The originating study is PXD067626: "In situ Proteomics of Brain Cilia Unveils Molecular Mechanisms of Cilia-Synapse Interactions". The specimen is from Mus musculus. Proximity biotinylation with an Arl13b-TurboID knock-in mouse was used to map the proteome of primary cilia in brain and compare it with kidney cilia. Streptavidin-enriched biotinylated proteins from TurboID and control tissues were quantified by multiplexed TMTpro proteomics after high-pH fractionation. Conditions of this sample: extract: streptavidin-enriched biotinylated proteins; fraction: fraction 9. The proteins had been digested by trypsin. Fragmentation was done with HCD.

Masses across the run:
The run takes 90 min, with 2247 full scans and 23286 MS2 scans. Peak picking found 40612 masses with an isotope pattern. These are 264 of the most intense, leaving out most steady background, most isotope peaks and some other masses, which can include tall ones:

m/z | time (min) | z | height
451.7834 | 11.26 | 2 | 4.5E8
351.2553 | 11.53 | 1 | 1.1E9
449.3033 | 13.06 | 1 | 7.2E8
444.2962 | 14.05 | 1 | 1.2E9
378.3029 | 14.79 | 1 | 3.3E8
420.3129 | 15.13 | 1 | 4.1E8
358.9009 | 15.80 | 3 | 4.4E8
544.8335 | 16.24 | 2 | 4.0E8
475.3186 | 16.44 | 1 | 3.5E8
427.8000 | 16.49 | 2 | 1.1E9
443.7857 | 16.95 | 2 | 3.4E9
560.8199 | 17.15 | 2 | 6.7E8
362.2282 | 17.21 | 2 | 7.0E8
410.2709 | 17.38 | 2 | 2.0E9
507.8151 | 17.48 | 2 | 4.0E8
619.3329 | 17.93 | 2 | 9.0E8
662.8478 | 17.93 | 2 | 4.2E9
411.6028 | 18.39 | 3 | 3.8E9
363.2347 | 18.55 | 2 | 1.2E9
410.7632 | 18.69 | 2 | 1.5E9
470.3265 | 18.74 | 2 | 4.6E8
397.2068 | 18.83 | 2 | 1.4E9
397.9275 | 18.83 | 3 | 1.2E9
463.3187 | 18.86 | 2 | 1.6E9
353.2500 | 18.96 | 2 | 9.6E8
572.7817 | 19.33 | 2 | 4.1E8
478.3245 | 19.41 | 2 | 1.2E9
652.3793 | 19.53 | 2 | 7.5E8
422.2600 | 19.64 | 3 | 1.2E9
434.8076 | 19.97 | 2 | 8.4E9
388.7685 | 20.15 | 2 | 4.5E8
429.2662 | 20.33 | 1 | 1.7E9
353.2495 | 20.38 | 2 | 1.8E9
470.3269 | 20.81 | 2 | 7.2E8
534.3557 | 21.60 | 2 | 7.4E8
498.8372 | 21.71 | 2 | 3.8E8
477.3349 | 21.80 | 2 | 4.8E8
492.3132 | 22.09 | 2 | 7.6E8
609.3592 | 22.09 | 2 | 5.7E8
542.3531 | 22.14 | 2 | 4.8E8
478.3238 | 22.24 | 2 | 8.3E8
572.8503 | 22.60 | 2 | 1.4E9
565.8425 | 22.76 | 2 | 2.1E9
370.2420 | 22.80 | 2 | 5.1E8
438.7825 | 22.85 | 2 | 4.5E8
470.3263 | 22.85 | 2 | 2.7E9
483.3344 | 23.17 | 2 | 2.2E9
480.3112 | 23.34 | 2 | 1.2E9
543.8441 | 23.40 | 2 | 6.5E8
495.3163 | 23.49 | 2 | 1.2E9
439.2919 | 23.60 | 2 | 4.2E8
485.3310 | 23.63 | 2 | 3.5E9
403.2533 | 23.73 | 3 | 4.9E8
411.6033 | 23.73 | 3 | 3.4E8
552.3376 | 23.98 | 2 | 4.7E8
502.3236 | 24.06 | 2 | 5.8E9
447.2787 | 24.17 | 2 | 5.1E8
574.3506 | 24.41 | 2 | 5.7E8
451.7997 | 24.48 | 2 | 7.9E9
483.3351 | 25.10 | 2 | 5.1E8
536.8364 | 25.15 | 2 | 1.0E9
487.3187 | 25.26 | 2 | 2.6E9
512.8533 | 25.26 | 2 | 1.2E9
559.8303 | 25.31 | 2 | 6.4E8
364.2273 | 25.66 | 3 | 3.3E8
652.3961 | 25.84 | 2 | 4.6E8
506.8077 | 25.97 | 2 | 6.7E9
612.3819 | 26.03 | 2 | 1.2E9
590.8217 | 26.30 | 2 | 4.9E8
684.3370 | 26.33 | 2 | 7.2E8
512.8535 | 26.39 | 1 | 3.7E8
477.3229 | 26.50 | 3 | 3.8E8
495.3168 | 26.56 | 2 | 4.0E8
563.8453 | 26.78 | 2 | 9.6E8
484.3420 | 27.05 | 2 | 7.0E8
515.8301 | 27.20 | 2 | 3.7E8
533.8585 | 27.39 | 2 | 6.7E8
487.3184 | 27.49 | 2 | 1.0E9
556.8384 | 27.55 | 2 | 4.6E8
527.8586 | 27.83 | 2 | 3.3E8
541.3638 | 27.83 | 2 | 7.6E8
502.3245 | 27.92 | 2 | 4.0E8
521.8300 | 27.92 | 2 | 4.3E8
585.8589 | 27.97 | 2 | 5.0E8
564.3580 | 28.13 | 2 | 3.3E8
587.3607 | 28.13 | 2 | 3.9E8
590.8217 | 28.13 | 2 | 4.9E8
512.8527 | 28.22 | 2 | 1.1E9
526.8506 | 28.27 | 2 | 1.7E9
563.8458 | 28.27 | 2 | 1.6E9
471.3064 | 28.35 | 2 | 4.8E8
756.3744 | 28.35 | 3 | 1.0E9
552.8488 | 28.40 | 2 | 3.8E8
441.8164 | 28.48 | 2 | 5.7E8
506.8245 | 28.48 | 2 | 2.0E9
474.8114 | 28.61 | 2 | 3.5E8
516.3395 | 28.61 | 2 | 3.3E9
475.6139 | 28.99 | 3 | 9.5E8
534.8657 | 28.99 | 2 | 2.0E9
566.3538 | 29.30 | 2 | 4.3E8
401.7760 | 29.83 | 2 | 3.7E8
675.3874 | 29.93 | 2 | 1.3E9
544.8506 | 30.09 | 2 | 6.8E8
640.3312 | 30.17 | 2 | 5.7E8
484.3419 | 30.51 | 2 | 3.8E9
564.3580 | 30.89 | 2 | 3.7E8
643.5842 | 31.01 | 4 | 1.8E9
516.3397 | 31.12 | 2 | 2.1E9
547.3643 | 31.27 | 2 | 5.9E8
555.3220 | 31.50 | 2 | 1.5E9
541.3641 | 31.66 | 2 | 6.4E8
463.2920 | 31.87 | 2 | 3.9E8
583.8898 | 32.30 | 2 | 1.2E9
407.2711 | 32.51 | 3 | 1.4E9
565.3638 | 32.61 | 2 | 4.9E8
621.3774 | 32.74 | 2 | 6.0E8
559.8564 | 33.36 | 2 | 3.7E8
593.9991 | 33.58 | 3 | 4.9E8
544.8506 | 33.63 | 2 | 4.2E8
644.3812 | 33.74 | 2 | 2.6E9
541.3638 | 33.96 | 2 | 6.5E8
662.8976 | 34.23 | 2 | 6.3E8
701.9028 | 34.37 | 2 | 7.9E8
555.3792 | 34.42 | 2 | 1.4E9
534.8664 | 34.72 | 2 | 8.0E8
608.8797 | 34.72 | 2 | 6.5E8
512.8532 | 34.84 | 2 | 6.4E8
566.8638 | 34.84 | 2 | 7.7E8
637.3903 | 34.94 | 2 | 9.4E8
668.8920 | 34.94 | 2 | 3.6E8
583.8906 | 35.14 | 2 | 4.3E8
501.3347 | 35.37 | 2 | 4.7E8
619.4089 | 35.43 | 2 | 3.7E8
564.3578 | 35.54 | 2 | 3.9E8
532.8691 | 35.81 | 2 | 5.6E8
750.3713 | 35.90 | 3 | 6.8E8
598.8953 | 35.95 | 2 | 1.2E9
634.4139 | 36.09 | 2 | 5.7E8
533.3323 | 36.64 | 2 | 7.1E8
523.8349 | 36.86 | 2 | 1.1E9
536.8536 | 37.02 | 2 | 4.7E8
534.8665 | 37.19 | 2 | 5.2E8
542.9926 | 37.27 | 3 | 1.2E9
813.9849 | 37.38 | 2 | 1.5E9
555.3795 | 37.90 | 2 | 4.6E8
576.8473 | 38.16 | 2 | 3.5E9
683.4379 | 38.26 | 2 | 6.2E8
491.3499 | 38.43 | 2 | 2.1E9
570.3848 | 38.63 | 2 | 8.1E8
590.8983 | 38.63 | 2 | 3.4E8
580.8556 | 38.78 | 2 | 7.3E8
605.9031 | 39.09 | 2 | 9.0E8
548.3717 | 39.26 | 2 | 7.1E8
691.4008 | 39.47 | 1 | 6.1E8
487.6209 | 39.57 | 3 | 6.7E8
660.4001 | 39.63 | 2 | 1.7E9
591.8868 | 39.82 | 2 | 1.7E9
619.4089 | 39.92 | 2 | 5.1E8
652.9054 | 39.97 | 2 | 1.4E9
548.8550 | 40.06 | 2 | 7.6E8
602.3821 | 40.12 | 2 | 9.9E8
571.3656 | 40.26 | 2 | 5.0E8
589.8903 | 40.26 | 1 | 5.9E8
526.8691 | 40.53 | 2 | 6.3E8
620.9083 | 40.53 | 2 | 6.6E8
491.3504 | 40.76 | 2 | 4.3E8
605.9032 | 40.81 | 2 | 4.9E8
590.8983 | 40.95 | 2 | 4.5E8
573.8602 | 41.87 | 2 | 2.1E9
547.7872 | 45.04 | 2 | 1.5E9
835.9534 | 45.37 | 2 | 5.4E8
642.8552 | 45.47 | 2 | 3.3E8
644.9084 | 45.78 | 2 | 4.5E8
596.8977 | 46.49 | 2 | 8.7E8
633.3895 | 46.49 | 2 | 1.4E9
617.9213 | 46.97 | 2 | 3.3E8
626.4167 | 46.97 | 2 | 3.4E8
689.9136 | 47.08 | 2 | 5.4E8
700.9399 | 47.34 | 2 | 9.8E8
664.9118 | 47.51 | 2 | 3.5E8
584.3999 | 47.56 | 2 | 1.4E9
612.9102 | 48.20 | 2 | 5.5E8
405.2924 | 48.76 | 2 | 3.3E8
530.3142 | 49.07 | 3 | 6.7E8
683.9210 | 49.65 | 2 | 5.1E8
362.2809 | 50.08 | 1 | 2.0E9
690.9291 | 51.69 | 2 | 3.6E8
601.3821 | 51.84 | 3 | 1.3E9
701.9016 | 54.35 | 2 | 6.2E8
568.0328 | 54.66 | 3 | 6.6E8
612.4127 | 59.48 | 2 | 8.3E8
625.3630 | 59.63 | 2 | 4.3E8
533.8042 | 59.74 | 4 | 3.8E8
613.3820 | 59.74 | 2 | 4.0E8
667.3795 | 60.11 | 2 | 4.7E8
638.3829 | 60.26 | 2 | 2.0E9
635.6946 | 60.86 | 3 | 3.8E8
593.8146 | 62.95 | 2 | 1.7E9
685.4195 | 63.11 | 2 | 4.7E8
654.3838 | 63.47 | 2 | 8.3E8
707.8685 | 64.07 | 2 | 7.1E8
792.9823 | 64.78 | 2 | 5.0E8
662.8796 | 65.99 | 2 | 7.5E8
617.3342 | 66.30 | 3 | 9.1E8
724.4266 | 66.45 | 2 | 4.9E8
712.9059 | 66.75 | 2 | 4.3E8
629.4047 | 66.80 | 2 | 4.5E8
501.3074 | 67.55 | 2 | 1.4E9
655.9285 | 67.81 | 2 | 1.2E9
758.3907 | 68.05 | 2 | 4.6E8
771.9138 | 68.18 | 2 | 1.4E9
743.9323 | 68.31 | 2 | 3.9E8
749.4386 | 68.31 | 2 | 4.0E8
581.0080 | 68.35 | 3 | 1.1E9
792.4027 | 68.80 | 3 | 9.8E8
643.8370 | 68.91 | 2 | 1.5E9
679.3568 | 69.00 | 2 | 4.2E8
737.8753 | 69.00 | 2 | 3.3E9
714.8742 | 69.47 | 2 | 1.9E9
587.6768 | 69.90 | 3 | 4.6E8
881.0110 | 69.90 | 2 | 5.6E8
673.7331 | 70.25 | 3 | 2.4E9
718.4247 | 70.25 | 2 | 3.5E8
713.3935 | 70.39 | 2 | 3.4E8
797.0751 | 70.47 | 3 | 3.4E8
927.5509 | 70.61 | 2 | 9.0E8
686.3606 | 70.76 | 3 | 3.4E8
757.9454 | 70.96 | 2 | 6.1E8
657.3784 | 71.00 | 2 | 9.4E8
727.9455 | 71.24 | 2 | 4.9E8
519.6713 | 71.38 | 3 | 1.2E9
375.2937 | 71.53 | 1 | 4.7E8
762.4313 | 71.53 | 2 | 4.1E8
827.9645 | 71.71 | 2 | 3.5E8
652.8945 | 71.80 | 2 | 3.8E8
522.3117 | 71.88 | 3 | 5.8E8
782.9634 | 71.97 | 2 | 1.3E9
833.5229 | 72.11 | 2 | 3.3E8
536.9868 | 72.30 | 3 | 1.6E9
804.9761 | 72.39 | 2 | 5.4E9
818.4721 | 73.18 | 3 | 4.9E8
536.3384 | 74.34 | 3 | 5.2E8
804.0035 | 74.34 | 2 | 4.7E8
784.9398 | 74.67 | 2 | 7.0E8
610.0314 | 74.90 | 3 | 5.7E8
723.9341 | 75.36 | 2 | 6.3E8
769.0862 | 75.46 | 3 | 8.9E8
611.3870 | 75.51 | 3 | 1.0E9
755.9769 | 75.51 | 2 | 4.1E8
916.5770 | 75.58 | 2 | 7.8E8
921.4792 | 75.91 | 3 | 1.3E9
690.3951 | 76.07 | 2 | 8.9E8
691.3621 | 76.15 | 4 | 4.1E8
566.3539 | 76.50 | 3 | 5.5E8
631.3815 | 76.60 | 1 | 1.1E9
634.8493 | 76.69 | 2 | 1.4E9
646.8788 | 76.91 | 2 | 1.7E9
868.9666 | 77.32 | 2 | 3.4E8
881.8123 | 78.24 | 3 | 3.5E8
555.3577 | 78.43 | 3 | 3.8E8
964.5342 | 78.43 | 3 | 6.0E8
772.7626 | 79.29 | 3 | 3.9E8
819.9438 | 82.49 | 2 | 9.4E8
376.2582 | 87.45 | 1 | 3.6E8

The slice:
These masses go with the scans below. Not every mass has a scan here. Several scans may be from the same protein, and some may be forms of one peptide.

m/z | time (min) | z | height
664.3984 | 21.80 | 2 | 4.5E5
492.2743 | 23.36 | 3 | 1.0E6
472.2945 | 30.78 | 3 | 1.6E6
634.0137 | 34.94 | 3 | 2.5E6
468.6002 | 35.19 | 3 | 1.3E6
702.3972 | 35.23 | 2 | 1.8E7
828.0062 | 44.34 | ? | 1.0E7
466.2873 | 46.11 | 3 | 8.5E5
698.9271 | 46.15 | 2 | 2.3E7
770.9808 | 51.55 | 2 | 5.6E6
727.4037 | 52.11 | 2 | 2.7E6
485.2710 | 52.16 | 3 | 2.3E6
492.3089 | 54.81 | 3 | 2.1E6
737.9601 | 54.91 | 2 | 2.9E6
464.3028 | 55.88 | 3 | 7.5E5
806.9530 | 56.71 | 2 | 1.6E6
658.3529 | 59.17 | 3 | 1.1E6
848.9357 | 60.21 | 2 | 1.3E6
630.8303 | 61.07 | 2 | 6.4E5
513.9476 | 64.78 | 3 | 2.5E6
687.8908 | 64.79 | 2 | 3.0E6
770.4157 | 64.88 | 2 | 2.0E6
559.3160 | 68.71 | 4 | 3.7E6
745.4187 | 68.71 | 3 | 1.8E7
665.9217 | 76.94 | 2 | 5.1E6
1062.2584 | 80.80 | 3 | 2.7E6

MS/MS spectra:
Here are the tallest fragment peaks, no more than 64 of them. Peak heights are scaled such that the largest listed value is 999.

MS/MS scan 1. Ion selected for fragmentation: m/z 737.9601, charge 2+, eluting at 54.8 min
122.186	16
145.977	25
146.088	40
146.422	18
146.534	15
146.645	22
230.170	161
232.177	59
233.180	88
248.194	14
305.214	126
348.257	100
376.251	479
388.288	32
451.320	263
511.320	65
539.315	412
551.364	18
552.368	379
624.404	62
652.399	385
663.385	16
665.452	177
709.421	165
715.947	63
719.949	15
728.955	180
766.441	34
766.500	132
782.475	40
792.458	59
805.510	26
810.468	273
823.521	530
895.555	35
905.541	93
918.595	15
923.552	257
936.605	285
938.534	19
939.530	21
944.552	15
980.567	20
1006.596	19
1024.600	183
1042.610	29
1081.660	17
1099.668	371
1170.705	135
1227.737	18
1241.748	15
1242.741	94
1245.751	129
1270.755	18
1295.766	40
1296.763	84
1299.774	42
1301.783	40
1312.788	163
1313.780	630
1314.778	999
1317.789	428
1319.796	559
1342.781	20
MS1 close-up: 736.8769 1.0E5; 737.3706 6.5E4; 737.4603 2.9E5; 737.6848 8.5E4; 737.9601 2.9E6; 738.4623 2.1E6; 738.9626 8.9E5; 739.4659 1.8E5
Peaks accounted for: tag ion at 305.214, a1 at 348.257, b1 at 376.251, y1 at 451.320, a2 at 511.320, b2 at 539.315, y2 at 552.368, a3 at 624.404, b3 at 652.399, y3 at 665.452, b4 at 709.421, p-H2O²⁺ at 728.955, y4 at 766.500, a5 at 782.475, b5-H2O at 792.458, y5-H2O at 805.510, b5 at 810.468, y5 at 823.521, a6 at 895.555, b6-H2O at 905.541, y6-H2O at 918.595, b6 at 923.552, y6 at 936.605, b7-H2O at 1006.596, b7 at 1024.600, y7-H2O at 1081.660, y7 at 1099.668
Candidate: [TMTpro]-AYLGTITK[TMTpro]
Estimated probability: 99%
Close rivals: -

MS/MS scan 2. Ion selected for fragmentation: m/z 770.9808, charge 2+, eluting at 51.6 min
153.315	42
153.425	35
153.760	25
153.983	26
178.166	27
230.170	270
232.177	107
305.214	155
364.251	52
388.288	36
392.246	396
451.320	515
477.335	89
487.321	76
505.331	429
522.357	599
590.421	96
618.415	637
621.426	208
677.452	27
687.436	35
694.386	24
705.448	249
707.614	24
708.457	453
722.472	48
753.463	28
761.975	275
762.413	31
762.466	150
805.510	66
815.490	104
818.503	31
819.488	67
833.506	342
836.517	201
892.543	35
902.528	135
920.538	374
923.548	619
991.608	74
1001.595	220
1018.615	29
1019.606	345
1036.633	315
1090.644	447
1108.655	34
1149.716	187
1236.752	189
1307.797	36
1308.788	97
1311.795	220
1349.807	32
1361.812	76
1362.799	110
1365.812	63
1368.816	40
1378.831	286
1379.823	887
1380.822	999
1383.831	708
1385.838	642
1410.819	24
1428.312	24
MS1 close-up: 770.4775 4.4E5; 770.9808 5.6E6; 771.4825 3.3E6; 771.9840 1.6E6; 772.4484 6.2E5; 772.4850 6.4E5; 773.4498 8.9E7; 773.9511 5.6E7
Peaks accounted for: tag ion at 305.214, a1 at 364.251, b1 at 392.246, y1 at 451.320, a2 at 477.335, b2-H2O at 487.321, b2 at 505.331, y2 at 522.357, a3 at 590.421, b3 at 618.415, y3 at 621.426, a4 at 677.452, b4-H2O at 687.436, b4 at 705.448, y4 at 708.457, p-H2O²⁺ at 761.975, p-NH3²⁺ at 762.466, a5 at 805.510, b5-H2O at 815.490, y5-H2O at 818.503, y5-NH3 at 819.488, b5 at 833.506, y5 at 836.517, a6 at 892.543, b6-H2O at 902.528, b6 at 920.538, y6 at 923.548, a7 at 991.608, b7-H2O at 1001.595, y7-H2O at 1018.615, b7 at 1019.606, y7 at 1036.633, b8 at 1090.644, y8 at 1149.716
Candidate: [TMTpro]-SLLSQSVAK[TMTpro]
Estimated probability: 99%
Close rivals: -

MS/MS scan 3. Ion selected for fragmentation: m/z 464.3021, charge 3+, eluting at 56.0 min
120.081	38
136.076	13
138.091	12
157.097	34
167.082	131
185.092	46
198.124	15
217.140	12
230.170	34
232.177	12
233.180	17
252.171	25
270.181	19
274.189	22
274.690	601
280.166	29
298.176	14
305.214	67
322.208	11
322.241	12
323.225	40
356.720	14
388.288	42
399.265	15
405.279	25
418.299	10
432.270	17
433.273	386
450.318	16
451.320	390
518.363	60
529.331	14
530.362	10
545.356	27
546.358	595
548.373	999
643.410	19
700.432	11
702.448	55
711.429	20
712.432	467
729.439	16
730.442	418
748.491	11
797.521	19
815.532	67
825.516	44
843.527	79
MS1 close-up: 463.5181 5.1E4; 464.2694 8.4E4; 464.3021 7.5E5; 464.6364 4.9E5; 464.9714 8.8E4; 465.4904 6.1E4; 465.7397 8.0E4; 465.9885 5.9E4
Peaks accounted for: internal PS-CO at 157.097, internal PS-H2O at 167.082, internal PS at 185.092, y2²⁺ at 274.690, internal LPS-H2O at 280.166, internal LPS at 298.176, tag ion at 305.214, a1 at 405.279, b1 at 433.273, y1 at 451.320, a2 at 518.363, b2-NH3 at 529.331, y2-H2O at 530.362, b2 at 546.358, y2 at 548.373, b3 at 643.410, a4 at 702.448, b4-H2O at 712.432, b4 at 730.442, y4 at 748.491, a5 at 815.532, b5-H2O at 825.516, b5 at 843.527
Candidate: [TMTpro]-QLPSIPK[TMTpro]
Estimated probability: 99%
Close rivals: -

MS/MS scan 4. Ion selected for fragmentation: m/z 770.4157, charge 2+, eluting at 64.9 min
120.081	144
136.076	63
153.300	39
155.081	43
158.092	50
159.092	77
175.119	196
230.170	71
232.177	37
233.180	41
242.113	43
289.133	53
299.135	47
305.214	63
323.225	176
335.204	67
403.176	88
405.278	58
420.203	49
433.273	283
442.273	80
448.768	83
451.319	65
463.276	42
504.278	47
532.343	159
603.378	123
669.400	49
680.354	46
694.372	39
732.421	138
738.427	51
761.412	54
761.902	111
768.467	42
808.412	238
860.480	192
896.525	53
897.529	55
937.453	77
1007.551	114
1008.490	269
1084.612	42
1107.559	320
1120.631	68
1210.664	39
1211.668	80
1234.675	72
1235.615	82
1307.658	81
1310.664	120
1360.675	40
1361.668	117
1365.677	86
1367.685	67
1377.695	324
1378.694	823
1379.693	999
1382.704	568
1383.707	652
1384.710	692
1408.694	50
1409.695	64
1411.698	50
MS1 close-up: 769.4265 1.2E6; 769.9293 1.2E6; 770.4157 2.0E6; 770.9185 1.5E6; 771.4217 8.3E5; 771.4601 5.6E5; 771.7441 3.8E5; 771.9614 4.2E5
Peaks accounted for: Imm-F at 120.081, y1-NH3 at 158.092, y1 at 175.119, y2-NH3 at 289.133, tag ion at 305.214, y3-NH3 at 403.176, a1 at 405.278, y3 at 420.203, b1 at 433.273, b2 at 532.343, b3 at 603.378, y5 at 680.354, b4 at 732.421, p-H2O²⁺ at 761.412, p-NH3²⁺ at 761.902, y6 at 808.412, b5 at 860.480, y7 at 937.453, b6 at 1007.551, y8 at 1008.490, y9 at 1107.559, b7 at 1120.631, b8 at 1234.675
Candidate: [TMTpro]-QVAEQFLNMR
Estimated probability: 99%
Close rivals: -

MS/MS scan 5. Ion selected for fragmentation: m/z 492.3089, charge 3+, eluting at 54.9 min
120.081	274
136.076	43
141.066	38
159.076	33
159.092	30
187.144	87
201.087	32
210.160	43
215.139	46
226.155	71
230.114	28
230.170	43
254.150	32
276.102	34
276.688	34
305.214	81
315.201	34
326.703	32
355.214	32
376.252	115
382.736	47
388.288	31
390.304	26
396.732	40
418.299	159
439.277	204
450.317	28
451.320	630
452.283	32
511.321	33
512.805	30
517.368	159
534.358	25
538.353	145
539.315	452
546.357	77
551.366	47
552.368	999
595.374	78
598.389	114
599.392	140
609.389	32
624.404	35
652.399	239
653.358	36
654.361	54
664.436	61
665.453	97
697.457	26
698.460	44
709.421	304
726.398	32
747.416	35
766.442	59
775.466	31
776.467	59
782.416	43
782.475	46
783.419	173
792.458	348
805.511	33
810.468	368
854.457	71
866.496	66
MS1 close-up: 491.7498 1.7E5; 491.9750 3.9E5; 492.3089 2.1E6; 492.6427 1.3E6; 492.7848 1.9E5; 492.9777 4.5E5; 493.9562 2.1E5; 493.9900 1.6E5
The same neutral mass as scan 1, in a different charge state and at about the same time. The peaks in common include that scan's b1, b2, b3, b4, b5, y1, y2 and y3.
Peaks accounted for: Imm-Y at 136.076, internal GT-H2O at 141.066, internal GT at 159.076, internal TI-CO at 187.144, internal TI at 215.139, y2²⁺ at 276.688, tag ion at 305.214, b1 at 376.252, y1 at 451.320, a2 at 511.321, y2-H2O at 534.358, b2 at 539.315, y2 at 552.368, a3 at 624.404, b3 at 652.399, y3 at 665.453, b4 at 709.421, a5 at 782.475, b5-H2O at 792.458, y5-H2O at 805.511, b5 at 810.468
Candidate: [TMTpro]-AYLGTITK[TMTpro]
Estimated probability: 99%
Close rivals: -

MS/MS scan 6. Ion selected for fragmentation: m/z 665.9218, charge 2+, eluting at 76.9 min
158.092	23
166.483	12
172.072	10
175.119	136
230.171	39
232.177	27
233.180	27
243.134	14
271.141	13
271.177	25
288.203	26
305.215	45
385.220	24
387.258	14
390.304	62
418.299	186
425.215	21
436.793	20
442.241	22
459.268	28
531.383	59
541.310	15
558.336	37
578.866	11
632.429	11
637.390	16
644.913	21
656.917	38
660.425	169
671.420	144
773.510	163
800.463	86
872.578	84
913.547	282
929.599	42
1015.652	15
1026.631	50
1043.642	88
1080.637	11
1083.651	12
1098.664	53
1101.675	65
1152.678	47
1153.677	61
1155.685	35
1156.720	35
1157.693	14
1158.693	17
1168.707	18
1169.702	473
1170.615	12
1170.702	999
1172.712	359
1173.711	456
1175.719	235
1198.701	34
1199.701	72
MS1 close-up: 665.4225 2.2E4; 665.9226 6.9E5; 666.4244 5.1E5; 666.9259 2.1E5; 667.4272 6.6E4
Peaks accounted for: y1-NH3 at 158.092, y1 at 175.119, internal VGN at 271.141, y2-NH3 at 271.177, y2 at 288.203, tag ion at 305.215, y3-NH3 at 385.220, a1 at 390.304, b1 at 418.299, y4-NH3 at 442.241, y4 at 459.268, b2 at 531.383, y5-NH3 at 541.310, y5 at 558.336, a3 at 632.429, p-H2O²⁺ at 656.917, b3 at 660.425, y6 at 671.420, b4 at 773.510, y7 at 800.463, b5 at 872.578, y8 at 913.547, b6 at 929.599, a7 at 1015.652, b7 at 1043.642, b8 at 1156.720
Candidate: [TMTpro]-ILEIVGNIR
Estimated probability: 99%
Close rivals: -

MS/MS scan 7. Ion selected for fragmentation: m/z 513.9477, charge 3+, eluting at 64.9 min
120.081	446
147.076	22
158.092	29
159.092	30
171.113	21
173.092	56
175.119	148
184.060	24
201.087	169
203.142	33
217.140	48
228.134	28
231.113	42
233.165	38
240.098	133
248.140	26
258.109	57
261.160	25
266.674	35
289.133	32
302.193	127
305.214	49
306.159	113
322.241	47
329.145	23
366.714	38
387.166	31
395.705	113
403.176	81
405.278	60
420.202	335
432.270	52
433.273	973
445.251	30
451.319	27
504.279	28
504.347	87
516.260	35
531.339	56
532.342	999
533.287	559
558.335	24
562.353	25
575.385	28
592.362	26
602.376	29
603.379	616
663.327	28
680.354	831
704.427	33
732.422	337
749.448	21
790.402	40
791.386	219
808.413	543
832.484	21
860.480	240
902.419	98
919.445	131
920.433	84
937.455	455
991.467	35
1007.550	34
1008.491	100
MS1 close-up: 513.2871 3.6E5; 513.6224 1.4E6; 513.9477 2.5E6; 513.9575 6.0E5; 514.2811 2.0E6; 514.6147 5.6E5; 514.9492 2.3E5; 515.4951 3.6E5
The same neutral mass as scan 4, at another charge and at about the same time. Recurring here: scan 4's b5, b6, y1, y3, y5, y6, y7 and y8.
Peaks accounted for: Imm-F at 120.081, y1-NH3 at 158.092, internal VA at 171.113, internal AE-CO at 173.092, y1 at 175.119, internal AE at 201.087, internal LN at 228.134, internal FL-CO at 233.165, internal EQ-H2O at 240.098, internal EQ at 258.109, internal FL at 261.160, y2-NH3 at 289.133, tag ion at 305.214, y2 at 306.159, internal AEQ at 329.145, y3-NH3 at 403.176, a1 at 405.278, y3 at 420.202, b1 at 433.273, a2 at 504.347, y4-NH3 at 516.260, b2 at 532.342, y4 at 533.287, a3 at 575.385, b3 at 603.379, y5-NH3 at 663.327, y5 at 680.354, a4 at 704.427, b4 at 732.422, y6-NH3 at 791.386, y6 at 808.413, a5 at 832.484, b5 at 860.480, y7-H2O at 919.445, y7-NH3 at 920.433, y7 at 937.455, y8-NH3 at 991.467, b6 at 1007.550, y8 at 1008.491
Candidate: [TMTpro]-QVAEQFLNMR
Estimated probability: 99%
Close rivals: -

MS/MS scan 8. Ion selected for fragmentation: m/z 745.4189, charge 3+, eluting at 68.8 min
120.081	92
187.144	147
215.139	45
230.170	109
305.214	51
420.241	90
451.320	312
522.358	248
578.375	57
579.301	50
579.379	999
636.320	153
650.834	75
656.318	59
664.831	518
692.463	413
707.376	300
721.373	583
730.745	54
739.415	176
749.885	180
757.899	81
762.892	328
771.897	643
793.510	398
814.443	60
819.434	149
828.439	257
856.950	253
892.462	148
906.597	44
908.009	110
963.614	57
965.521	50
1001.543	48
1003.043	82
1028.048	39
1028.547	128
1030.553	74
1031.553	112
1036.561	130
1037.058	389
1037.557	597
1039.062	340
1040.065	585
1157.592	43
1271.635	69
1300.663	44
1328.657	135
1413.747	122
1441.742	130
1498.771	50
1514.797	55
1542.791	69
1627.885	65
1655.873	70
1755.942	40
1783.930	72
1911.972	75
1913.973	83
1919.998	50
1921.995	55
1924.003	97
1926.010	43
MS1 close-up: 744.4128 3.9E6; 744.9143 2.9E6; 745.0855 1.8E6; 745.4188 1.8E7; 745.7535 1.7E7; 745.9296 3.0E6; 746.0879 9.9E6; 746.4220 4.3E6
Peaks accounted for: Imm-F at 120.081, internal LT-CO at 187.144, internal LT at 215.139, tag ion at 305.214, b1 at 420.241, y1 at 451.320, y2 at 522.358, b7²⁺ at 579.301, y3 at 579.379, b8²⁺ at 636.320, b9-NH3²⁺ at 656.318, b9²⁺ at 664.831, y4 at 692.463, b10²⁺ at 721.373, p-H2O³⁺ at 739.415, b11-H2O²⁺ at 762.892, b11²⁺ at 771.897, y5 at 793.510, b12-H2O²⁺ at 819.434, b12²⁺ at 828.439, b13²⁺ at 856.950, b14²⁺ at 892.462, y6 at 906.597, y14²⁺ at 908.009, y7 at 963.614, b7 at 1157.592, b8 at 1271.635, a9 at 1300.663, b9 at 1328.657, a10 at 1413.747, b10 at 1441.742, a11 at 1514.797, b11 at 1542.791, a12 at 1627.885, b12 at 1655.873, a14 at 1755.942, b14 at 1783.930
Candidate: [TMTpro]-DREGFFTNGLTLGAK[TMTpro]
Estimated probability: 99%
Close rivals: -

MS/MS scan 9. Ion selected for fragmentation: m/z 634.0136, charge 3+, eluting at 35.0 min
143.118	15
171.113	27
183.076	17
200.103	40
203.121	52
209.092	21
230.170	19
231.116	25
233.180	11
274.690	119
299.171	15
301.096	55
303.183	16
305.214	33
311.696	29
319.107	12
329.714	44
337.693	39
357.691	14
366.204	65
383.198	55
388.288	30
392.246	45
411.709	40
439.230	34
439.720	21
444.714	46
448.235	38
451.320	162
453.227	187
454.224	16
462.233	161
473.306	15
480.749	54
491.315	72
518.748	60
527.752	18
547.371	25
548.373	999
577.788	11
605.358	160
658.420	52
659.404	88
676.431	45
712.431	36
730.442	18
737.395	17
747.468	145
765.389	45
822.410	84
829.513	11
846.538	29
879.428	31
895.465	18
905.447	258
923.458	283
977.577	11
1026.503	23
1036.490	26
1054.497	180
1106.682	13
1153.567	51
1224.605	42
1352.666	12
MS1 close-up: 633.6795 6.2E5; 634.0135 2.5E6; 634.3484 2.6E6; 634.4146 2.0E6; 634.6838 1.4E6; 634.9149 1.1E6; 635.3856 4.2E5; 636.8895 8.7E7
Peaks accounted for: internal VA-CO at 143.118, internal VA at 171.113, internal AQ at 200.103, internal MV-CO at 203.121, internal MV at 231.116, y2²⁺ at 274.690, internal VAQ at 299.171, internal C[Carbamidomethyl]GT-H2O at 301.096, tag ion at 305.214, internal C[Carbamidomethyl]GT at 319.107, b1 at 392.246, y1 at 451.320, b2-H2O at 473.306, b2 at 491.315, y2 at 548.373, b3 at 605.358, y3-H2O at 658.420, y3-NH3 at 659.404, y3 at 676.431, y4-NH3 at 730.442, a4 at 737.395, y4 at 747.468, b4 at 765.389, b5 at 822.410, y5-NH3 at 829.513, y5 at 846.538, a6 at 895.465, b6-H2O at 905.447, b6 at 923.458, y6 at 977.577, a7 at 1026.503, b7-H2O at 1036.490, b7 at 1054.497, b8 at 1153.567, b9 at 1224.605, b10 at 1352.666
Candidate: [TMTpro]-SVNC[Carbamidomethyl]GTMVAQPK[TMTpro]
Estimated probability: 99%
Close rivals: -

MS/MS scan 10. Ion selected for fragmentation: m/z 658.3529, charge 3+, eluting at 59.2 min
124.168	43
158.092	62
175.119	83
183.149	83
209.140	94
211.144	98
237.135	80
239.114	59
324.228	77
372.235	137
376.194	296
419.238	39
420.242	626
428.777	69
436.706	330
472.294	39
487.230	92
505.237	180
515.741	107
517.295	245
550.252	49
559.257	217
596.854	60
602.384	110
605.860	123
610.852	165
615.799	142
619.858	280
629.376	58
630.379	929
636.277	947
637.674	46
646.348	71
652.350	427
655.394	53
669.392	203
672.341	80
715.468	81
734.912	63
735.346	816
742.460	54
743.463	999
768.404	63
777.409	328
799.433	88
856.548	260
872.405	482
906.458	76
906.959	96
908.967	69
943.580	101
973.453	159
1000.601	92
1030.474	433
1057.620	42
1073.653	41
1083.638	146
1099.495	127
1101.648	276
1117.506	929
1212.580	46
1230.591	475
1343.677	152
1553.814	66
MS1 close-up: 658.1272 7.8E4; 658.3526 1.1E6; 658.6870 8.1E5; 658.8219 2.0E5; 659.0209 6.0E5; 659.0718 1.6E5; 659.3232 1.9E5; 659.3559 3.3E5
Peaks accounted for: y1-NH3 at 158.092, y1 at 175.119, internal PL-CO at 183.149, internal HV-CO at 209.140, internal PL at 211.144, internal HV at 237.135, internal TH at 239.114, internal PLL at 324.228, y4 at 376.194, b1 at 420.242, y8²⁺ at 436.706, y9²⁺ at 487.230, y5 at 505.237, y10²⁺ at 515.741, b2 at 517.295, y11-H2O²⁺ at 550.252, y11²⁺ at 559.257, a3 at 602.384, b9-H2O²⁺ at 610.852, y12²⁺ at 615.799, b9²⁺ at 619.858, b3 at 630.379, y6 at 636.277, p-H2O³⁺ at 652.350, b10²⁺ at 669.392, y13²⁺ at 672.341, a4 at 715.468, b11²⁺ at 734.912, y7 at 735.346, b4 at 743.463, y15-H2O²⁺ at 768.404, y15²⁺ at 777.409, b12²⁺ at 799.433, b5 at 856.548, y8 at 872.405, b6 at 943.580, y9 at 973.453, b7 at 1000.601, y10 at 1030.474, a8 at 1073.653, b8-H2O at 1083.638, y11-H2O at 1099.495, b8 at 1101.648, y11 at 1117.506, y12-H2O at 1212.580, y12 at 1230.591, y13 at 1343.677, y15 at 1553.814
Candidate: [TMTpro]-DPLLLSGTHVMEGSGR
Estimated probability: 99%
Close rivals: -

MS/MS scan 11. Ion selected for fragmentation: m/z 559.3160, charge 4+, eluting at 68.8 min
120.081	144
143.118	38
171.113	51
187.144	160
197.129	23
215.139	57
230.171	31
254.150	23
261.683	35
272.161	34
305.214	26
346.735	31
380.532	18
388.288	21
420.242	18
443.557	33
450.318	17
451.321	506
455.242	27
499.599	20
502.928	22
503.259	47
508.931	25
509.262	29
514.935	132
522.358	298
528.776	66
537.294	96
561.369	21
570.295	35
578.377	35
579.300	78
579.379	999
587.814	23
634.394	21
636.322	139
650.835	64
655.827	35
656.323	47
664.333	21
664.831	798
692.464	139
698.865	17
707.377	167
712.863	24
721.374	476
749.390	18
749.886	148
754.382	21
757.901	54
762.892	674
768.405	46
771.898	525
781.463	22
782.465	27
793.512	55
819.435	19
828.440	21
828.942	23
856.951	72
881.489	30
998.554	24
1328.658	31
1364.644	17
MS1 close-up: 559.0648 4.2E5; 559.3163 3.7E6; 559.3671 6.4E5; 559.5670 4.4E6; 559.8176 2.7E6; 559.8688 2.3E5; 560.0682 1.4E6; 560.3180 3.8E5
Same neutral mass as scan 8, at another charge and at about the same time. The peaks in common include that scan's b11²⁺, b12²⁺, b13²⁺, y1, y2, y3, y4 and y5.
Peaks accounted for: Imm-F at 120.081, internal GL-CO at 143.118, internal GL at 171.113, internal LT-CO at 187.144, internal LT-H2O at 197.129, internal LT at 215.139, internal GLT-H2O at 254.150, y2²⁺ at 261.683, internal GLT at 272.161, tag ion at 305.214, y4²⁺ at 346.735, b1 at 420.242, y1 at 451.321, b5²⁺ at 455.242, y2 at 522.358, b6²⁺ at 528.776, y3-H2O at 561.369, b7-H2O²⁺ at 570.295, b7²⁺ at 579.300, y3 at 579.379, b8²⁺ at 636.322, b9-H2O²⁺ at 655.827, b9-NH3²⁺ at 656.323, b9²⁺ at 664.831, y4 at 692.464, b10-NH3²⁺ at 712.863, b10²⁺ at 721.374, b11-H2O²⁺ at 762.892, b11²⁺ at 771.898, y5 at 793.512, b12-H2O²⁺ at 819.435, b12²⁺ at 828.440, b12²⁺ M+1 at 828.942, b13²⁺ at 856.951, b9 at 1328.658
Candidate: [TMTpro]-DREGFFTNGLTLGAK[TMTpro]
Estimated probability: 99%
Close rivals: -

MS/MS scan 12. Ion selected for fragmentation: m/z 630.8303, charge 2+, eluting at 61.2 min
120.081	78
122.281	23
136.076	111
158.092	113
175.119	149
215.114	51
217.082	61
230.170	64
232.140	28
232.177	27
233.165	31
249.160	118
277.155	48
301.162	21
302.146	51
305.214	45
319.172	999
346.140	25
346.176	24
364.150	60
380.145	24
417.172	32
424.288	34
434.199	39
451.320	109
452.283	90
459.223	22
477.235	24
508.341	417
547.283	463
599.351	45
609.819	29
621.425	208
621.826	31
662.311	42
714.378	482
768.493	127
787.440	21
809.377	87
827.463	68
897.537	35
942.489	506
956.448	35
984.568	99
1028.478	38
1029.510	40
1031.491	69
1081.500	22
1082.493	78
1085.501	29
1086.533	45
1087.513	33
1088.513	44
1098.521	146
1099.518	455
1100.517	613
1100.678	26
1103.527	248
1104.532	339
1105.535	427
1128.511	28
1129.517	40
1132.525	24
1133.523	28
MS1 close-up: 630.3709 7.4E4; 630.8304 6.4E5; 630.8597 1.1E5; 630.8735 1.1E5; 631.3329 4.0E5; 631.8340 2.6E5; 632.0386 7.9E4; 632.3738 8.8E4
Peaks accounted for: Imm-F at 120.081, y1-NH3 at 158.092, y1 at 175.119, y2-NH3 at 215.114, y2 at 232.140, y3-H2O at 301.162, y3-NH3 at 302.146, tag ion at 305.214, y3 at 319.172, y4-NH3 at 417.172, a1 at 424.288, y4 at 434.199, b1 at 452.283, y5 at 547.283, b2 at 599.351, p-H2O²⁺ at 621.826, y6 at 662.311, b3 at 714.378, y7 at 809.377, b4 at 827.463, b5 at 942.489, b7 at 1086.533
Candidate: [TMTpro]-FFDIDSGR
Estimated probability: 99%
Close rivals: -

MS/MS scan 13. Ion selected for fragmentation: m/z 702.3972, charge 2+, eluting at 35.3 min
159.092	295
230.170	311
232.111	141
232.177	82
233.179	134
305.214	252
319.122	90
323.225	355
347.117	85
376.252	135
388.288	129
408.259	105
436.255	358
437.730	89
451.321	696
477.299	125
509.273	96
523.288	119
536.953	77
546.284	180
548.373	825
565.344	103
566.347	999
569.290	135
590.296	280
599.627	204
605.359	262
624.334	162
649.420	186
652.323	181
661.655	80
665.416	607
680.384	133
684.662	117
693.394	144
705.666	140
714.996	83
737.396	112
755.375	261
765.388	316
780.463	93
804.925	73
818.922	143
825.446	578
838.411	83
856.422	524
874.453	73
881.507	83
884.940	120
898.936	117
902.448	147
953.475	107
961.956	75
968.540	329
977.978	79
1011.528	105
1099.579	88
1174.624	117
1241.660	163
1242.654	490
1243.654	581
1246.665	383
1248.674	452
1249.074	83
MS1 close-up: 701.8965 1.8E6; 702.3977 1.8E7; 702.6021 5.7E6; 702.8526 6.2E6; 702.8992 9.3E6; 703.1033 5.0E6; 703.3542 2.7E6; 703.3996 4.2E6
Peaks accounted for: tag ion at 305.214, a1 at 408.259, b1 at 436.255, y1 at 451.321, b2 at 523.288, y2 at 548.373, b3 at 624.334, y3 at 649.420, p-H2O²⁺ at 693.394, b4 at 755.375, y4 at 780.463, b5-H2O at 838.411, b5 at 856.422, y5 at 881.507, b6 at 953.475, y6 at 968.540
Candidate: [TMTpro]-MSTMTPK[TMTpro]
Estimated probability: 99%
Close rivals: -

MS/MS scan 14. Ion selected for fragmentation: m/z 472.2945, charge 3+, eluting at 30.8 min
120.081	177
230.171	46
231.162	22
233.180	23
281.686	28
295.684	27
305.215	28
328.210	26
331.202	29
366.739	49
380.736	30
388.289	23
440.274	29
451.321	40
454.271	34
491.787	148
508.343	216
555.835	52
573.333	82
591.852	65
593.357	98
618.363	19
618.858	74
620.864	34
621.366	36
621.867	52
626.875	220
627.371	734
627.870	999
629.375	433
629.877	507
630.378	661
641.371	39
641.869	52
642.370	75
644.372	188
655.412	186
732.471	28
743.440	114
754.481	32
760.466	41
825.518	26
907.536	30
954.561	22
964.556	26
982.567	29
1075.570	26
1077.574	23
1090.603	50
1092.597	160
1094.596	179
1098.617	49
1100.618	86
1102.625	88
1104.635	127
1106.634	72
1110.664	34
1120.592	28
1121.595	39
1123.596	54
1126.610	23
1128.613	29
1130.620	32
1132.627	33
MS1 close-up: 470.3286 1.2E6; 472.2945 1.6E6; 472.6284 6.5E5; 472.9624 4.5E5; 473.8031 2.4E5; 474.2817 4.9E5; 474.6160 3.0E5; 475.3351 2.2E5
Peaks accounted for: Imm-F at 120.081, b1²⁺ at 231.162, b2²⁺ at 295.684, tag ion at 305.215, y3²⁺ at 328.210, b3²⁺ at 331.202, b4²⁺ at 380.736, y1 at 451.321, b5²⁺ at 454.271, y2 at 508.343, b2-NH3 at 573.333, b3-NH3 at 644.372, y3 at 655.412, a4 at 732.471, b4-NH3 at 743.440, y4 at 754.481, b4 at 760.466, y5 at 825.518, b5 at 907.536, y6 at 954.561, b6 at 964.556
Candidate: [TMTpro]-REAVFGK[TMTpro]
Estimated probability: 99%
Close rivals: -

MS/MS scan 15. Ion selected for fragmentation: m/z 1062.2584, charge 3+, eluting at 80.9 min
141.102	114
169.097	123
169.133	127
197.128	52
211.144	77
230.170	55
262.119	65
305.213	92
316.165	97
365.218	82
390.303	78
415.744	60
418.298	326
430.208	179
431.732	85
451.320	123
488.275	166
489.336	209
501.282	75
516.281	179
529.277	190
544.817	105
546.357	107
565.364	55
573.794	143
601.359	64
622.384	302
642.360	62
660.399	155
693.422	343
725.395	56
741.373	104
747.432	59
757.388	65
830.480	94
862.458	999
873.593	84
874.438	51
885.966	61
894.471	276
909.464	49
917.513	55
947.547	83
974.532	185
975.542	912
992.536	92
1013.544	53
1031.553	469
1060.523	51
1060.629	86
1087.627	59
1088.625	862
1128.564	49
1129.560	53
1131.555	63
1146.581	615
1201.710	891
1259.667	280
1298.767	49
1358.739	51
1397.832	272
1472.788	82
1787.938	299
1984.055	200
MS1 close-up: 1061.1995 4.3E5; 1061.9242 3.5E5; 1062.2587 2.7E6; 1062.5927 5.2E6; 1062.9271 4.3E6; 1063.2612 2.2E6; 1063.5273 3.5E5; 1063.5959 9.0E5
Peaks accounted for: tag ion at 305.213, y1 at 451.320, b8²⁺ at 747.432, y16-NH3²⁺ at 885.966, y16²⁺ at 894.471, y10 at 1259.667, y11 at 1358.739, y16 at 1787.938
Candidate: [TMTpro]-RVK[TMTpro]DM[Oxidation]AAPGTSSVPAPTAGNAEK[TMTpro] isolated at M+1
Estimated probability: 40%
Close rivals: -

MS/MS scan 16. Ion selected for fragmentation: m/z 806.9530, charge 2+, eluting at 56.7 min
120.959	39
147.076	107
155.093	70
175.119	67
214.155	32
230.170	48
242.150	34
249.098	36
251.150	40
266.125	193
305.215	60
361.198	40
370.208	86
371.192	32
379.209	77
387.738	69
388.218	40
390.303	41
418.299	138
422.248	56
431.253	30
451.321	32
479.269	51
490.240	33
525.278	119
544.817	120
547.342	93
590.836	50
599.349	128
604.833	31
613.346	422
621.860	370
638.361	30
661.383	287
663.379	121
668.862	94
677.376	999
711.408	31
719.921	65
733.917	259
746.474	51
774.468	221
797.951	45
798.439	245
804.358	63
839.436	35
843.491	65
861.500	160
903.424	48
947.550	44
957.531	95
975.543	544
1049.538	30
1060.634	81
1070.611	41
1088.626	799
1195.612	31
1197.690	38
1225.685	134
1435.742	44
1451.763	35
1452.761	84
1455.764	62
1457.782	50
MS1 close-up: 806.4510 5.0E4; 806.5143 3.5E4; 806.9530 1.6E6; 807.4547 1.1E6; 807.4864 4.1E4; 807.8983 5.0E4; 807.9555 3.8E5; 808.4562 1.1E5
Peaks accounted for: y1 at 147.076, y2-H2O at 242.150, internal LH at 251.150, internal HQ at 266.125, tag ion at 305.215, y3-H2O at 370.208, y3-NH3 at 371.192, internal LHQ at 379.209, y3 at 388.218, a1 at 390.303, b1 at 418.299, y4 at 525.278, b2 at 547.342, b8-NH3²⁺ at 604.833, b8²⁺ at 613.346, y5 at 638.361, b3 at 661.383, b9-NH3²⁺ at 668.862, b9²⁺ at 677.376, b10²⁺ at 733.917, a4 at 746.474, b4 at 774.468, p-H2O²⁺ at 797.951, p-NH3²⁺ at 798.439, y7 at 839.436, b5-H2O at 843.491, b5 at 861.500, a6 at 947.550, b6-H2O at 957.531, b6 at 975.543, y9-NH3 at 1049.538, a7 at 1060.634, b7-H2O at 1070.611, b7 at 1088.626, y10 at 1195.612, a8 at 1197.690, b8 at 1225.685
Candidate: [TMTpro]-IENISNLHQLQ
Estimated probability: 99%
Close rivals: -

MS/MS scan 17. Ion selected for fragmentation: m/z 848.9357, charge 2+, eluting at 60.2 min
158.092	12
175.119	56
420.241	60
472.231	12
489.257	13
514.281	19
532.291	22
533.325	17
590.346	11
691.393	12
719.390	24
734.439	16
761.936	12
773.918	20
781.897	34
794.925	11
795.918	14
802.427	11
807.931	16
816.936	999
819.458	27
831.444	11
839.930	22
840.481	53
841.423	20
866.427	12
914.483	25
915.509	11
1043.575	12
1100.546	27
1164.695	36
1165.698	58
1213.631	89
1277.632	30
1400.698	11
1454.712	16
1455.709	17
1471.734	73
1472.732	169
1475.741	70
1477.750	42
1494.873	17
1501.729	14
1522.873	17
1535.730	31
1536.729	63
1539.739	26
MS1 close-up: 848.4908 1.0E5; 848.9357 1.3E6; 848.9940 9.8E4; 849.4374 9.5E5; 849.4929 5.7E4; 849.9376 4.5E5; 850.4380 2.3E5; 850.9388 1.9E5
Peaks accounted for: y1-NH3 at 158.092, y1 at 175.119, b1 at 420.241, y4-NH3 at 472.231, y4 at 489.257, b2 at 533.325, b3 at 590.346, a4 at 691.393, b4 at 719.390, b5-CH4SO at 802.427, p-CH4SO²⁺ at 816.936, y7 at 831.444, p-H2O²⁺ at 839.930, b5 at 866.427, y8-CH4SO at 914.483, b6-CH4SO at 915.509, b7-CH4SO at 1043.575, y10-CH4SO at 1100.546, y11-CH4SO at 1213.631, y11 at 1277.632
Candidate: [TMTpro]-DLGEM[Oxidation]LQTWGAR
Estimated probability: 90%
Close rivals: -

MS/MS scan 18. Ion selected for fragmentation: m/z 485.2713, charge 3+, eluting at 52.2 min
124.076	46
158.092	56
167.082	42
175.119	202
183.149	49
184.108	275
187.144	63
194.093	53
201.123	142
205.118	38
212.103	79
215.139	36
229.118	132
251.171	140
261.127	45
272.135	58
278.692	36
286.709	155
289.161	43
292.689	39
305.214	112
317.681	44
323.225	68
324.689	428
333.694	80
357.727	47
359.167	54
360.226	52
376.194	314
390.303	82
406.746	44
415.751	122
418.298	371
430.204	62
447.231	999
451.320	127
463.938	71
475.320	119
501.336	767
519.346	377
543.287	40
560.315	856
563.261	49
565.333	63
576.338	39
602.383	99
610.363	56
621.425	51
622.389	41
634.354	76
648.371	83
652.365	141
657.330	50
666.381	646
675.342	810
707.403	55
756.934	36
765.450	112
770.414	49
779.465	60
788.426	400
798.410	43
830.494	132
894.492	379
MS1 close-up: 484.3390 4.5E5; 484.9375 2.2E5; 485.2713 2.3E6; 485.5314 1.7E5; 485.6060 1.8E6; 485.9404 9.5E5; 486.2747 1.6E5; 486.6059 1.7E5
Peaks accounted for: y1-NH3 at 158.092, y1 at 175.119, internal LD-CO at 201.123, internal LD at 229.118, internal M[Oxidation]L at 261.127, y2-NH3 at 272.135, y2 at 289.161, tag ion at 305.214, y3-NH3 at 359.167, y3 at 376.194, a1 at 390.303, b1 at 418.298, y4-NH3 at 430.204, y4 at 447.231, p-CH4SO³⁺ at 463.938, b2-H2O at 501.336, b2 at 519.346, y5-NH3 at 543.287, y5 at 560.315, b3-CH4SO at 602.383, b3-H2O at 648.371, y6-H2O at 657.330, b3 at 666.381, y6 at 675.342, y7-H2O at 770.414, b4 at 779.465, y7 at 788.426, b5-CH4SO at 830.494, b5 at 894.492
Candidate: [TMTpro]-LTM[Oxidation]LDIASNR
Estimated probability: 99%
Close rivals: -

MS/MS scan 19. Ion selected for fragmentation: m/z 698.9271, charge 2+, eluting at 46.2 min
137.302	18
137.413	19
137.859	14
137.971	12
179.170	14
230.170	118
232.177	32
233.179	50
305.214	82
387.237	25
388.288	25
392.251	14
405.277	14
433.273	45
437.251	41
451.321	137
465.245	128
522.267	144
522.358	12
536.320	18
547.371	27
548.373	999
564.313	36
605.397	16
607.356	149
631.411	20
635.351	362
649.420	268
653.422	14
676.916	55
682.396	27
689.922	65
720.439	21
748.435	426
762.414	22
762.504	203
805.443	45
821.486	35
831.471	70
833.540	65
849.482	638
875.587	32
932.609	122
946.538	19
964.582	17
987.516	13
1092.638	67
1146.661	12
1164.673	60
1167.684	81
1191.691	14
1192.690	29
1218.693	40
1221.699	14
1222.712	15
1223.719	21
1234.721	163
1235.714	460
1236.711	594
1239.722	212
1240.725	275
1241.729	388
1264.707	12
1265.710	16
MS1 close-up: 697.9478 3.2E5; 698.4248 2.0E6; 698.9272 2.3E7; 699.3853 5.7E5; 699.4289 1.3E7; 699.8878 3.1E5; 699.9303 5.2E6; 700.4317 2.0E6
Peaks accounted for: tag ion at 305.214, a1 at 437.251, y1 at 451.321, b1 at 465.245, b2 at 522.267, y2 at 548.373, a3 at 607.356, y3-H2O at 631.411, b3 at 635.351, y3 at 649.420, p-H2O²⁺ at 689.922, a4 at 720.439, b4 at 748.435, y4 at 762.504, a5 at 821.486, b5-H2O at 831.471, b5 at 849.482, y5 at 875.587, y6 at 932.609, b6 at 946.538
Candidate: [TMTpro]-C[Carbamidomethyl]GILTPK[TMTpro]
Estimated probability: 99%
Close rivals: -

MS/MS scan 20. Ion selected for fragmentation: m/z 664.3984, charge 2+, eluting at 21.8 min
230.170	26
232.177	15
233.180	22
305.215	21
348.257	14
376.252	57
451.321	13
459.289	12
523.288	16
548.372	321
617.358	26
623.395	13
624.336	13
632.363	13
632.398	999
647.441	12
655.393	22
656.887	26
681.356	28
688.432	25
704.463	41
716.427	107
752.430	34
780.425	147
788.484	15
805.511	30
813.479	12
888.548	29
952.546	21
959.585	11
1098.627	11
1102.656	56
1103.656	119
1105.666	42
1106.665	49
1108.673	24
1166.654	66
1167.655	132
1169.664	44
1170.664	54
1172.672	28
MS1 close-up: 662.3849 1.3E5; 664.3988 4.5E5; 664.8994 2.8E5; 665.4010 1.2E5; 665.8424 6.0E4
Peaks accounted for: tag ion at 305.215, a1 at 348.257, b1 at 376.252, y1 at 451.321, b2-CH4SO at 459.289, b2 at 523.288, y2 at 548.372, b4-CH4SO at 617.358, b3 at 624.336, p-CH4SO²⁺ at 632.398, y3 at 647.441, p-H2O²⁺ at 655.393, b4 at 681.356, y4 at 704.463, b5-CH4SO at 716.427, a5 at 752.430, b5 at 780.425, y5-NH3 at 788.484, y5 at 805.511, b6-CH4SO at 813.479, y6-CH4SO at 888.548, y6 at 952.546
Candidate: [TMTpro]-AM[Oxidation]TGVPK[TMTpro]
Estimated probability: 99%
Close rivals: -

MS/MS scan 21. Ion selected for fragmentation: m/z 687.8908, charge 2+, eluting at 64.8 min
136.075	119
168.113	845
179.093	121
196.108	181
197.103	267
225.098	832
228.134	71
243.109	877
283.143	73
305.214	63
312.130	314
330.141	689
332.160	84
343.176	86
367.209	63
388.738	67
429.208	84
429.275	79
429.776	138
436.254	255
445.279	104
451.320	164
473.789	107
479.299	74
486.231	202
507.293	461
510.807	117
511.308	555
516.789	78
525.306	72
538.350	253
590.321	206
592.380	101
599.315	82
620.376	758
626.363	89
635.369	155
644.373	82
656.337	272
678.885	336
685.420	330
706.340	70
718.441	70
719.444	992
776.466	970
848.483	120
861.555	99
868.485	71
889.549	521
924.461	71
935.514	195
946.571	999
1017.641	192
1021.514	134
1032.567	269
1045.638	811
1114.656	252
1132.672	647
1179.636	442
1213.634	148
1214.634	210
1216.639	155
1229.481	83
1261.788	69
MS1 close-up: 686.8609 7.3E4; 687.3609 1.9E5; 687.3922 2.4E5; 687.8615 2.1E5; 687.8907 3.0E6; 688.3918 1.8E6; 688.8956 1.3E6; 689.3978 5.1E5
Peaks accounted for: y2-H2O at 225.098, internal GLG at 228.134, y2 at 243.109, tag ion at 305.214, y3-H2O at 312.130, y3 at 330.141, y4 at 429.208, b1 at 436.254, a2 at 479.299, y5 at 486.231, b2 at 507.293, a3 at 592.380, y6 at 599.315, b3 at 620.376, b10-H2O²⁺ at 626.363, b10²⁺ at 635.369, y7 at 656.337, p-H2O²⁺ at 678.885, b4 at 719.444, b5 at 776.466, a6 at 861.555, y9 at 868.485, b6 at 889.549, b7 at 946.571, a8 at 1017.641, b8 at 1045.638, b9-H2O at 1114.656, b9 at 1132.672
Candidate: [TMTpro]-MALVGLGVSHS
Estimated probability: 99%
Close rivals: -

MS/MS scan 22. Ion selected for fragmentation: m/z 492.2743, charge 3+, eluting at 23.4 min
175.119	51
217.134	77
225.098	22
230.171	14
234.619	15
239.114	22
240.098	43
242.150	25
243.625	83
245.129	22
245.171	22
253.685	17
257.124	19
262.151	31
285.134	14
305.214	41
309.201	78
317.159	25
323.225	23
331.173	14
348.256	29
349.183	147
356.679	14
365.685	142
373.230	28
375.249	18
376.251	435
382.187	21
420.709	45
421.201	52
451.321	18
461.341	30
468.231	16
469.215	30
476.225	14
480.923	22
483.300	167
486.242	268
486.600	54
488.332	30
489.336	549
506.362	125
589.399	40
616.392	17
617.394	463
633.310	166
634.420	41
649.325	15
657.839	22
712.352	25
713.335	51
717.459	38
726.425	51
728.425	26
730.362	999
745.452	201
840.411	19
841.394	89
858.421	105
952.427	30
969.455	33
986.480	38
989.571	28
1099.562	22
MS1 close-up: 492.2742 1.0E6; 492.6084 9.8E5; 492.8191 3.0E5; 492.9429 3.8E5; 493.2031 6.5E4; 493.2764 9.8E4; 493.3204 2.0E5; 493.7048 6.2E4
Peaks accounted for: y1 at 175.119, internal PF-CO at 217.134, internal HS at 225.098, y4-H2O²⁺ at 234.619, internal LQ at 242.150, y4²⁺ at 243.625, internal PF at 245.129, internal QQ at 257.124, y2 at 262.151, internal FH at 285.134, tag ion at 305.214, y5²⁺ at 317.159, y3-H2O at 331.173, a1 at 348.256, y3 at 349.183, y6-H2O²⁺ at 356.679, y6²⁺ at 365.685, b1 at 376.251, internal PFH at 382.187, y7-H2O²⁺ at 420.709, y7-NH3²⁺ at 421.201, a2 at 461.341, y4-H2O at 468.231, y4-NH3 at 469.215, y4 at 486.242, p-NH3³⁺ at 486.600, b2 at 489.336, a3 at 589.399, b3 at 617.394, y5 at 633.310, y6-H2O at 712.352, y6-NH3 at 713.335, a4 at 717.459, b4-NH3 at 728.425, y6 at 730.362, b4 at 745.452, y7-H2O at 840.411, y7-NH3 at 841.394, y7 at 858.421, y8-NH3 at 969.455, y8 at 986.480, b6 at 989.571, y9 at 1099.562
Candidate: [TMTpro]-ALQQPFHSSR
Estimated probability: 99%
Close rivals: -

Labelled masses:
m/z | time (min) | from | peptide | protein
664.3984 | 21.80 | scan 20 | [TMTpro]-AM[Oxidation]TGVPK[TMTpro] | Ccdc22
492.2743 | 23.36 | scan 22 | [TMTpro]-ALQQPFHSSR | Ccdc22
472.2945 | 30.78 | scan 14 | [TMTpro]-REAVFGK[TMTpro] | Atp2b1
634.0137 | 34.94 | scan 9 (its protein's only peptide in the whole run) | [TMTpro]-SVNC[Carbamidomethyl]GTMVAQPK[TMTpro] | Septin7 (rests on one peptide)
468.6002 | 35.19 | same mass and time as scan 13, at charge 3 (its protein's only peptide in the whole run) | [TMTpro]-MSTMTPK[TMTpro] | Tmed2 (rests on one peptide)
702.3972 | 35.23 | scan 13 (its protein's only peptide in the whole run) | [TMTpro]-MSTMTPK[TMTpro] | Tmed2 (rests on one peptide)
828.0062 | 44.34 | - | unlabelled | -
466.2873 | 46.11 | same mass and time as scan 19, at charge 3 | [TMTpro]-C[Carbamidomethyl]GILTPK[TMTpro] | a variant or close relative of Atp2b1
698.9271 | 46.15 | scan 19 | [TMTpro]-C[Carbamidomethyl]GILTPK[TMTpro] | a variant or close relative of Atp2b1
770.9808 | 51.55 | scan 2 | [TMTpro]-SLLSQSVAK[TMTpro] | Uqcrc2
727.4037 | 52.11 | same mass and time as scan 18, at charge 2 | [TMTpro]-LTM[Oxidation]LDIASNR | Ppp1r7
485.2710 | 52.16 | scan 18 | [TMTpro]-LTM[Oxidation]LDIASNR | Ppp1r7
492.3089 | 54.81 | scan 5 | [TMTpro]-AYLGTITK[TMTpro] | Cops6
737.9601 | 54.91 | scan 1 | [TMTpro]-AYLGTITK[TMTpro] | Cops6
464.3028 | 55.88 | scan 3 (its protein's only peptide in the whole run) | [TMTpro]-QLPSIPK[TMTpro] | Aktip (rests on one peptide)
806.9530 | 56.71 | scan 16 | [TMTpro]-IENISNLHQLQ | Ppp1r7
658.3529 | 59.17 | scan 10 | [TMTpro]-DPLLLSGTHVMEGSGR | Atp2b1
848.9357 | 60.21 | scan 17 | [TMTpro]-DLGEM[Oxidation]LQTWGAR | Ccdc22
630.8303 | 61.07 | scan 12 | [TMTpro]-FFDIDSGR | Atp2b1
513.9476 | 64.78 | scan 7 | [TMTpro]-QVAEQFLNMR | Uqcrc2
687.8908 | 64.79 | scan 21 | [TMTpro]-MALVGLGVSHS | Uqcrc2
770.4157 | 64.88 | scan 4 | [TMTpro]-QVAEQFLNMR | Uqcrc2
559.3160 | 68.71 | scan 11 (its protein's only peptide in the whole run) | [TMTpro]-DREGFFTNGLTLGAK[TMTpro] | Pfn2 (rests on one peptide)
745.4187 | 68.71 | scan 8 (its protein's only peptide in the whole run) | [TMTpro]-DREGFFTNGLTLGAK[TMTpro] | Pfn2 (rests on one peptide)
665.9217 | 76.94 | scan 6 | [TMTpro]-ILEIVGNIR | Ccdc22
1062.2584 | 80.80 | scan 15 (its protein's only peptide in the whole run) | [TMTpro]-RVK[TMTpro]DM[Oxidation]AAPGTSSVPAPTAGNAEK[TMTpro] isolated at M+1 (only a guess) | Ddx46, if the peptide is right (rests on one peptide)

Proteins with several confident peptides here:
- Scans 2, 4, 7 and 21: 3 peptides of Cytochrome b-c1 complex subunit 2, mitochondrial (Uqcrc2, Q9DB77). These scans cover residues 218-228, 232-241 and 307-315 of its 453 residues.
- Scans 6, 17, 20 and 22: 4 peptides of Coiled-coil domain-containing protein 22 (Ccdc22, Q9JIG7). These scans cover residues 159-168, 271-289 and 497-505 of its 627 residues.
- Scans 10, 12, 14 and 19: 4 peptides of Plasma membrane calcium-transporting ATPase 1 (Atp2b1, G5E829) or of its close relatives.
- Scans 16 and 18: 2 peptides of Protein phosphatase 1 regulatory subunit 7 (Ppp1r7, Q3UM45). These scans cover residues 180-190 and 277-286 of its 361 residues.